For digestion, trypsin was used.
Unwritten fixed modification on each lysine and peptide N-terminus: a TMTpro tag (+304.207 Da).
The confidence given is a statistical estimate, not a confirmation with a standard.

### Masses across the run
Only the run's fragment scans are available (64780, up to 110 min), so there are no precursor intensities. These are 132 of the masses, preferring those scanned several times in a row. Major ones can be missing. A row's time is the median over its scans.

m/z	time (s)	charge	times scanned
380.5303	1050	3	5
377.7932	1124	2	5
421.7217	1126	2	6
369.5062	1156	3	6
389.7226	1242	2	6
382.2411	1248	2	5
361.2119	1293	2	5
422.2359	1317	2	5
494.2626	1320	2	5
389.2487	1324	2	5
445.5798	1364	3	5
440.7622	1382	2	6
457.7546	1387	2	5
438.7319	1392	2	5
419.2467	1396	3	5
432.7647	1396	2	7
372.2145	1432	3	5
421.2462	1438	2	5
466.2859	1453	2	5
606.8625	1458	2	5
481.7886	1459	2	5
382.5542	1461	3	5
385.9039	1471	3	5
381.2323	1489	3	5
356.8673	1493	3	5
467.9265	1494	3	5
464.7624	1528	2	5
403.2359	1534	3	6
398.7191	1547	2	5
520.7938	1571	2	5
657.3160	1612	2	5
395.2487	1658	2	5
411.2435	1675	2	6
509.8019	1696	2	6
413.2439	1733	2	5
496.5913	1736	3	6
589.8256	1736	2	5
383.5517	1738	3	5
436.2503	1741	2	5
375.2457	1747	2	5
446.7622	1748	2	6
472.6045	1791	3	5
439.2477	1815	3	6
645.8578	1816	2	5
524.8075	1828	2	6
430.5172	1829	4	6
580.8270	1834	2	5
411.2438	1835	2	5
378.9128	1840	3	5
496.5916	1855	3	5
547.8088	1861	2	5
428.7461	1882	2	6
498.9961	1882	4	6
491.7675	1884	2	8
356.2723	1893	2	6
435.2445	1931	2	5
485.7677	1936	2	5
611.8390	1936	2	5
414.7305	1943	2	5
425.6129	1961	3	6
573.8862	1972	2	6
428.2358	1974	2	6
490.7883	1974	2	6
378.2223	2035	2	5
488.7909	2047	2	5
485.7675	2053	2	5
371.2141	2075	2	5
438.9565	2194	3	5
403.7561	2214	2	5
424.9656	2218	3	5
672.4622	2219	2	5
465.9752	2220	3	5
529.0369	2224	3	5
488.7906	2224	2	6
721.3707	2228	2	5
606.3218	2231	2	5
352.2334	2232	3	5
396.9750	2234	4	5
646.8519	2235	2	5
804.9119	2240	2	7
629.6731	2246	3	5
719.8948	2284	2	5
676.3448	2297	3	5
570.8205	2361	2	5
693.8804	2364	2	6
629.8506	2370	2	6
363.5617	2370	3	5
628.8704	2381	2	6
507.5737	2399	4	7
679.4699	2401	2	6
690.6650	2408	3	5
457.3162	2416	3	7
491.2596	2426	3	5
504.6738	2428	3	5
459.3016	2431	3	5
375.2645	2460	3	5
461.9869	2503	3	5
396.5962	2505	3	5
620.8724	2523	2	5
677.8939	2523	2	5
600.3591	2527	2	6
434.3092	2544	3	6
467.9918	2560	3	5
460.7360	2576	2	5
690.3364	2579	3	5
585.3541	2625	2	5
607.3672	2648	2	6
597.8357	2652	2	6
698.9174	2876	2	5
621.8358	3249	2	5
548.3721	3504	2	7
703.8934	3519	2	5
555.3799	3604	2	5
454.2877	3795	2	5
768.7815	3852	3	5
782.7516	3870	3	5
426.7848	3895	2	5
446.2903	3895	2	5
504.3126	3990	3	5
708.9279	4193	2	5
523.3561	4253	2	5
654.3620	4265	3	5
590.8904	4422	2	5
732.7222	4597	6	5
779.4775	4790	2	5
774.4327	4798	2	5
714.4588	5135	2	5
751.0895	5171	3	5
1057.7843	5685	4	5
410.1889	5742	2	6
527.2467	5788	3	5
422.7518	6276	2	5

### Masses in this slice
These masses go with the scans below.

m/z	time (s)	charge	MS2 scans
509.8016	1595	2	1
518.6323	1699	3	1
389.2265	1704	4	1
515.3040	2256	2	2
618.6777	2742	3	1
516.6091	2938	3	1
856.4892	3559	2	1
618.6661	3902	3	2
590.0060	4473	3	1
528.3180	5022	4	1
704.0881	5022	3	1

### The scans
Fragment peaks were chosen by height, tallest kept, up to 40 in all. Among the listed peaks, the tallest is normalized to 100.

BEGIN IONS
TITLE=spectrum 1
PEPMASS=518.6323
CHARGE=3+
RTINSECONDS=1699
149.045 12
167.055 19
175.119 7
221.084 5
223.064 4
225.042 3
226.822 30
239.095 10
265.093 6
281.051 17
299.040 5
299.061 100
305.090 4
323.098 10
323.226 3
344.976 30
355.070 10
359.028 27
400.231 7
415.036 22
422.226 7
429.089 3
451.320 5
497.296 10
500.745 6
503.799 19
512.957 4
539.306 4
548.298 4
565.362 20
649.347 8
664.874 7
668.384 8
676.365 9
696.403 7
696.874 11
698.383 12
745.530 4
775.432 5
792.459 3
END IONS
First choice: QDTIVHRPQR
Confidence: 0.90
Other possibilities: none close
Peak assignments:
| m/z | ion |
|---|---|
| 175.12 | y(1) |
| 400.23 | y(3) |
| 503.80 | y(8)++ |
| 512.96 | precursor-NH3+++ |
| 539.31 | y(4)-NH3 |
| 548.30 | b(2) |
| 649.35 | b(3) |
| 676.37 | y(5)-NH3 |
| 775.43 | y(6)-NH3 |
| 792.46 | y(6) |

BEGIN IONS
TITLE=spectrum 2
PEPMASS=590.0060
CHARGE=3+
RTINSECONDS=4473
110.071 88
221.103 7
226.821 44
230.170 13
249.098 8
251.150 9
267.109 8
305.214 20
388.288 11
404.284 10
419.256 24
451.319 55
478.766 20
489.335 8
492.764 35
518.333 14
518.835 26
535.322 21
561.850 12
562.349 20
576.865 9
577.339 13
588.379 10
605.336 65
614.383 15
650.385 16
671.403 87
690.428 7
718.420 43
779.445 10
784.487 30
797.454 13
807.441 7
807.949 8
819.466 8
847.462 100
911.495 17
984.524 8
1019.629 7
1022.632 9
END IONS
First choice: NWLEHLGYK
Confidence: 0.99
Other possibilities: none close
Peak assignments:
| m/z | ion |
|---|---|
| 110.07 | Imm-H |
| 249.10 | internal EH-H2O |
| 251.15 | internal HL |
| 267.11 | internal EH |
| 305.21 | cleaved tag |
| 419.26 | b(1) |
| 451.32 | y(1) |
| 492.76 | b(5)++ |
| 577.34 | a(2) |
| 605.34 | b(2) |
| 614.38 | y(2) |
| 671.40 | y(3) |
| 690.43 | a(3) |
| 718.42 | b(3) |
| 784.49 | y(4) |
| 819.47 | a(4) |
| 847.46 | b(4) |
| 984.52 | b(5) |

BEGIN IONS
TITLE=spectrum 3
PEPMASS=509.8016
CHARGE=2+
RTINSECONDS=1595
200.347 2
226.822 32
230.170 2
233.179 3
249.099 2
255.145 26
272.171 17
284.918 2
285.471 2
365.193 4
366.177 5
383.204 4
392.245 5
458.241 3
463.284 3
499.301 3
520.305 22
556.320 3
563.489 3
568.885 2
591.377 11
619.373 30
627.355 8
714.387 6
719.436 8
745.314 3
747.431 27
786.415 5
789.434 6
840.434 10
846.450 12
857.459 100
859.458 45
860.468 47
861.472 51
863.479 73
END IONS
First choice: SAGVQPR
Confidence: 0.99
Other possibilities: none close
Peak assignments:
| m/z | ion |
|---|---|
| 255.15 | y(2)-NH3 |
| 272.17 | y(2) |
| 383.20 | y(3)-NH3 |
| 392.25 | b(1) |
| 463.28 | b(2) |
| 499.30 | y(4) |
| 520.31 | b(3) |
| 556.32 | y(5) |
| 591.38 | a(4) |
| 619.37 | b(4) |
| 627.36 | y(6) |
| 719.44 | a(5) |
| 747.43 | b(5) |

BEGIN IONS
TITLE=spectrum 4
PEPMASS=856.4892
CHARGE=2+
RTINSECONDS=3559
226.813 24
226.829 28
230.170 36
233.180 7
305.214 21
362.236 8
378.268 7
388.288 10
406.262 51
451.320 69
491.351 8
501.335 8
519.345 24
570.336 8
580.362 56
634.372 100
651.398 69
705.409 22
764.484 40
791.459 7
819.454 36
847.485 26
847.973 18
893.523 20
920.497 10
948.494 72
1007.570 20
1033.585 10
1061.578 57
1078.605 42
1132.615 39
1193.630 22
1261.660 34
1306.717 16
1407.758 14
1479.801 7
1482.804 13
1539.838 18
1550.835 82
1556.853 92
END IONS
First choice: TIDANELAEK
Confidence: 0.99
Other possibilities: none close
Peak assignments:
| m/z | ion |
|---|---|
| 305.21 | cleaved tag |
| 378.27 | a(1) |
| 406.26 | b(1) |
| 451.32 | y(1) |
| 491.35 | a(2) |
| 501.34 | b(2)-H2O |
| 519.35 | b(2) |
| 580.36 | y(2) |
| 634.37 | b(3) |
| 651.40 | y(3) |
| 705.41 | b(4) |
| 764.48 | y(4) |
| 791.46 | a(5) |
| 819.45 | b(5) |
| 847.49 | precursor-H2O++ |
| 847.97 | precursor-NH3++ |
| 893.52 | y(5) |
| 920.50 | a(6) |
| 948.49 | b(6) |
| 1007.57 | y(6) |
| 1033.59 | a(7) |
| 1061.58 | b(7) |
| 1078.61 | y(7) |
| 1132.62 | b(8) |
| 1193.63 | y(8) |
| 1261.66 | b(9) |
| 1306.72 | y(9) |

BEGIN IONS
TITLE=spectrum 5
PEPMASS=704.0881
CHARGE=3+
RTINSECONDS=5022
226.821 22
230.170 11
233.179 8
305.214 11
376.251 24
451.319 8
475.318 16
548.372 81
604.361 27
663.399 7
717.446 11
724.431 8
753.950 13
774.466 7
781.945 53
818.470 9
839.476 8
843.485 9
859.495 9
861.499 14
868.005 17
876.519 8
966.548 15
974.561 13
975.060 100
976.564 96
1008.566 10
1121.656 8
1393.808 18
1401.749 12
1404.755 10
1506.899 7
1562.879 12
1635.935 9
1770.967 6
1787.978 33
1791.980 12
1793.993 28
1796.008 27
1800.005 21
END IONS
First choice: AVEIGSFLLGRDPK
Confidence: 0.99
Other possibilities: none close
Peak assignments:
| m/z | ion |
|---|---|
| 305.21 | cleaved tag |
| 376.25 | b(1) |
| 451.32 | y(1) |
| 475.32 | b(2) |
| 548.37 | y(2) |
| 604.36 | b(3) |
| 663.40 | y(3) |
| 717.45 | b(4) |
| 724.43 | b(11)++ |
| 753.95 | y(11)++ |
| 774.47 | b(5) |
| 781.95 | b(12)++ |
| 818.47 | y(12)++ |
| 843.49 | b(6)-H2O |
| 859.50 | y(5)-NH3 |
| 861.50 | b(6) |
| 868.01 | y(13)++ |
| 876.52 | y(5) |
| 1008.57 | b(7) |
| 1121.66 | b(8) |
| 1393.81 | y(10) |
| 1506.90 | y(11) |
| 1562.88 | b(12) |
| 1635.94 | y(12) |

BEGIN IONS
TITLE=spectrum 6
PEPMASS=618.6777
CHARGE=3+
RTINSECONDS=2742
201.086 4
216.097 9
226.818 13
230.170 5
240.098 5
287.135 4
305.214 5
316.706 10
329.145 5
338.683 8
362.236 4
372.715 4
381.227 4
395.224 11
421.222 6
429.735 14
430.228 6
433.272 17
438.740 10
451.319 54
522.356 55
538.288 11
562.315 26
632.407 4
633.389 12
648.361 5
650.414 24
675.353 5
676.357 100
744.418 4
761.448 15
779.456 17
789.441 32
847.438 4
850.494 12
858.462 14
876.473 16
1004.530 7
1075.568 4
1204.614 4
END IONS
First choice: GAENISQAEQAK
Confidence: 0.99
Other possibilities: none close
Peak assignments:
| m/z | ion |
|---|---|
| 201.09 | internal AE |
| 216.10 | internal SQ |
| 287.14 | internal SQA |
| 305.21 | cleaved tag |
| 329.15 | internal QAE |
| 362.24 | b(1) |
| 381.23 | y(4)-H2O++ |
| 433.27 | b(2) |
| 451.32 | y(1) |
| 522.36 | y(2) |
| 562.32 | b(3) |
| 632.41 | y(3)-H2O |
| 633.39 | y(3)-NH3 |
| 648.36 | a(4) |
| 650.41 | y(3) |
| 676.36 | b(4) |
| 761.45 | y(4)-H2O |
| 779.46 | y(4) |
| 789.44 | b(5) |
| 850.49 | y(5) |
| 858.46 | b(6)-H2O |
| 876.47 | b(6) |
| 1004.53 | b(7) |
| 1075.57 | b(8) |
| 1204.61 | b(9) |

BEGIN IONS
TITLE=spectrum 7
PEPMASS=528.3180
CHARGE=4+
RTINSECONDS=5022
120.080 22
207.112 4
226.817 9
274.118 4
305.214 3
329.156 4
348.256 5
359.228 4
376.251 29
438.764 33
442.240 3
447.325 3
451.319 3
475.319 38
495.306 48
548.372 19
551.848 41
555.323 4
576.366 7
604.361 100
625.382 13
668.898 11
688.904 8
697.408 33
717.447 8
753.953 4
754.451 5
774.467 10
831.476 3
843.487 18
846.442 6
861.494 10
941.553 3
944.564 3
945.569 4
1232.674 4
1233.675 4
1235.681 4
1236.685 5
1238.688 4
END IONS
The same neutral mass as scan 5, at another charge and at about the same time. Recurring here: that scan's b(2), b(3), b(4), b(5), b(6), y(1), y(2) and y(11)++.
First choice: AVEIGSFLLGRDPK
Confidence: 0.99
Other possibilities: none close
Peak assignments:
| m/z | ion |
|---|---|
| 120.08 | Imm-F |
| 305.21 | cleaved tag |
| 329.16 | internal GRD |
| 348.26 | a(1) |
| 376.25 | b(1) |
| 438.76 | y(5)++ |
| 442.24 | internal LGRD |
| 447.33 | a(2) |
| 451.32 | y(1) |
| 475.32 | b(2) |
| 495.31 | y(6)++ |
| 548.37 | y(2) |
| 551.85 | y(7)++ |
| 576.37 | a(3) |
| 604.36 | b(3) |
| 625.38 | y(8)++ |
| 668.90 | y(9)++ |
| 697.41 | y(10)++ |
| 717.45 | b(4) |
| 753.95 | y(11)++ |
| 754.45 | y(11)++ isotope |
| 774.47 | b(5) |
| 843.49 | b(6)-H2O |
| 861.49 | b(6) |

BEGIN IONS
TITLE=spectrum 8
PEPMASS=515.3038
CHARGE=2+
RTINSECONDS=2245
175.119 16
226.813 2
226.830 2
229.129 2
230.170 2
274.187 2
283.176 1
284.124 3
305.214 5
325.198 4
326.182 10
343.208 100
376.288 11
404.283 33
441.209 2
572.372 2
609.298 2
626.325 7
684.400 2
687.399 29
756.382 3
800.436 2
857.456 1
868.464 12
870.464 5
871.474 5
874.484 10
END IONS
First choice: VPADPAR
Confidence: 0.98
Other possibilities: none close
Peak assignments:
| m/z | ion |
|---|---|
| 175.12 | y(1) |
| 229.13 | y(2)-NH3 |
| 284.12 | internal PAD |
| 305.21 | cleaved tag |
| 325.20 | y(3)-H2O |
| 326.18 | y(3)-NH3 |
| 343.21 | y(3) |
| 376.29 | a(1) |
| 404.28 | b(1) |
| 441.21 | y(4)-NH3 |
| 572.37 | b(3) |
| 609.30 | y(6)-NH3 |
| 626.33 | y(6) |
| 687.40 | b(4) |

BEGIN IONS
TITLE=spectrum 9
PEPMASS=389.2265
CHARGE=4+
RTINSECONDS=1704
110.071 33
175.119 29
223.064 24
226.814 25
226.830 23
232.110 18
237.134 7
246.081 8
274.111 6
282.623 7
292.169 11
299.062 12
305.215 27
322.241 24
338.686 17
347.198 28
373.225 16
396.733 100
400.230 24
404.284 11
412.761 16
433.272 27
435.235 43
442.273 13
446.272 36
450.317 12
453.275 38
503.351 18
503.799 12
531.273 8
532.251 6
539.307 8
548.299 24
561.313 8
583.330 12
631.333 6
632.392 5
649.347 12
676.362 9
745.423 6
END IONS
Same neutral mass as scan 1, in a different charge state and at about the same time. Recurring here: scan 1's b(2), b(3), y(1), y(3) and y(8)++.
First choice: QDTIVHRPQR
Confidence: 0.99
Other possibilities: none close
Peak assignments:
| m/z | ion |
|---|---|
| 110.07 | Imm-H |
| 175.12 | y(1) |
| 237.13 | internal VH |
| 305.22 | cleaved tag |
| 338.69 | y(5)-NH3++ |
| 347.20 | y(5)++ |
| 396.73 | y(6)++ |
| 400.23 | y(3) |
| 433.27 | b(1) |
| 453.28 | y(7)++ |
| 503.80 | y(8)++ |
| 531.27 | b(2)-NH3 |
| 539.31 | y(4)-NH3 |
| 548.30 | b(2) |
| 561.31 | y(9)++ |
| 631.33 | b(3)-H2O |
| 649.35 | b(3) |
| 676.36 | y(5)-NH3 |

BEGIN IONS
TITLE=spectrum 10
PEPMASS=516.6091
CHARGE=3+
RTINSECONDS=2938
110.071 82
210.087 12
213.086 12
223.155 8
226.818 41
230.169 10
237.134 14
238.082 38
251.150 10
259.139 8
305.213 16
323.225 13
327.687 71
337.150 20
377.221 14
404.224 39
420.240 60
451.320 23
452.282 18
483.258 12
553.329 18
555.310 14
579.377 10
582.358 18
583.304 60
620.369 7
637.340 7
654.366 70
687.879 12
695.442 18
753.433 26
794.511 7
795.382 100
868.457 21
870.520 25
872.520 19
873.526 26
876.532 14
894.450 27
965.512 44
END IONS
First choice: DYPDVHLQTR
Confidence: 0.99
Other possibilities: none close
Peak assignments:
| m/z | ion |
|---|---|
| 110.07 | Imm-H |
| 213.09 | internal PD |
| 223.16 | internal HL-CO |
| 237.13 | internal VH |
| 251.15 | internal HL |
| 259.14 | y(2)-NH3 |
| 305.21 | cleaved tag |
| 327.69 | y(5)++ |
| 377.22 | y(6)++ |
| 404.22 | y(3) |
| 420.24 | b(1) |
| 483.26 | y(8)++ |
| 555.31 | a(2) |
| 583.30 | b(2) |
| 637.34 | y(5)-NH3 |
| 654.37 | y(5) |
| 753.43 | y(6) |
| 795.38 | b(4) |
| 868.46 | y(7) |
| 894.45 | b(5) |
| 965.51 | y(8) |

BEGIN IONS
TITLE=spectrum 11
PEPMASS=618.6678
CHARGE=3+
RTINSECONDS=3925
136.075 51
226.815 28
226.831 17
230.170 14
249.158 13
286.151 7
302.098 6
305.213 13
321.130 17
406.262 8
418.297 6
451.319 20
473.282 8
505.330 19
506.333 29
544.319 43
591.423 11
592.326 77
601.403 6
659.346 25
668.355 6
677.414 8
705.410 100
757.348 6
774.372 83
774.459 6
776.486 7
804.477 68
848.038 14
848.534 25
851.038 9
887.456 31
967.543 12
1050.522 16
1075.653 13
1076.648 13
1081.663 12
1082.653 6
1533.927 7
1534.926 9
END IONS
First choice: TGELVYLN(+0.98)DAAVQR
Confidence: 0.99
Other possibilities: none close
Peak assignments:
| m/z | ion |
|---|---|
| 136.08 | Imm-Y |
| 286.15 | y(2)-NH3 |
| 302.10 | internal N(+0.98)DA |
| 305.21 | cleaved tag |
| 406.26 | b(1) |
| 473.28 | y(4) |
| 544.32 | y(5) |
| 592.33 | b(3) |
| 659.35 | y(6) |
| 677.41 | a(4) |
| 705.41 | b(4) |
| 757.35 | y(7)-NH3 |
| 774.37 | y(7) |
| 776.49 | a(5) |
| 804.48 | b(5) |
| 887.46 | y(8) |
| 967.54 | b(6) |
| 1050.52 | y(9) |

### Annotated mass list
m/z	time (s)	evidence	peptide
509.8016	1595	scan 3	SAGVQPR
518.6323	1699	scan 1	QDTIVHRPQR
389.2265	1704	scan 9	QDTIVHRPQR
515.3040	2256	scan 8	VPADPAR
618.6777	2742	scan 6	GAENISQAEQAK
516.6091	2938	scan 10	DYPDVHLQTR
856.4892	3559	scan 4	TIDANELAEK
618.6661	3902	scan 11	TGELVYLN(+0.98)DAAVQR
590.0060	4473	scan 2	NWLEHLGYK
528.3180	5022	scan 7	AVEIGSFLLGRDPK
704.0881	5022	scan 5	AVEIGSFLLGRDPK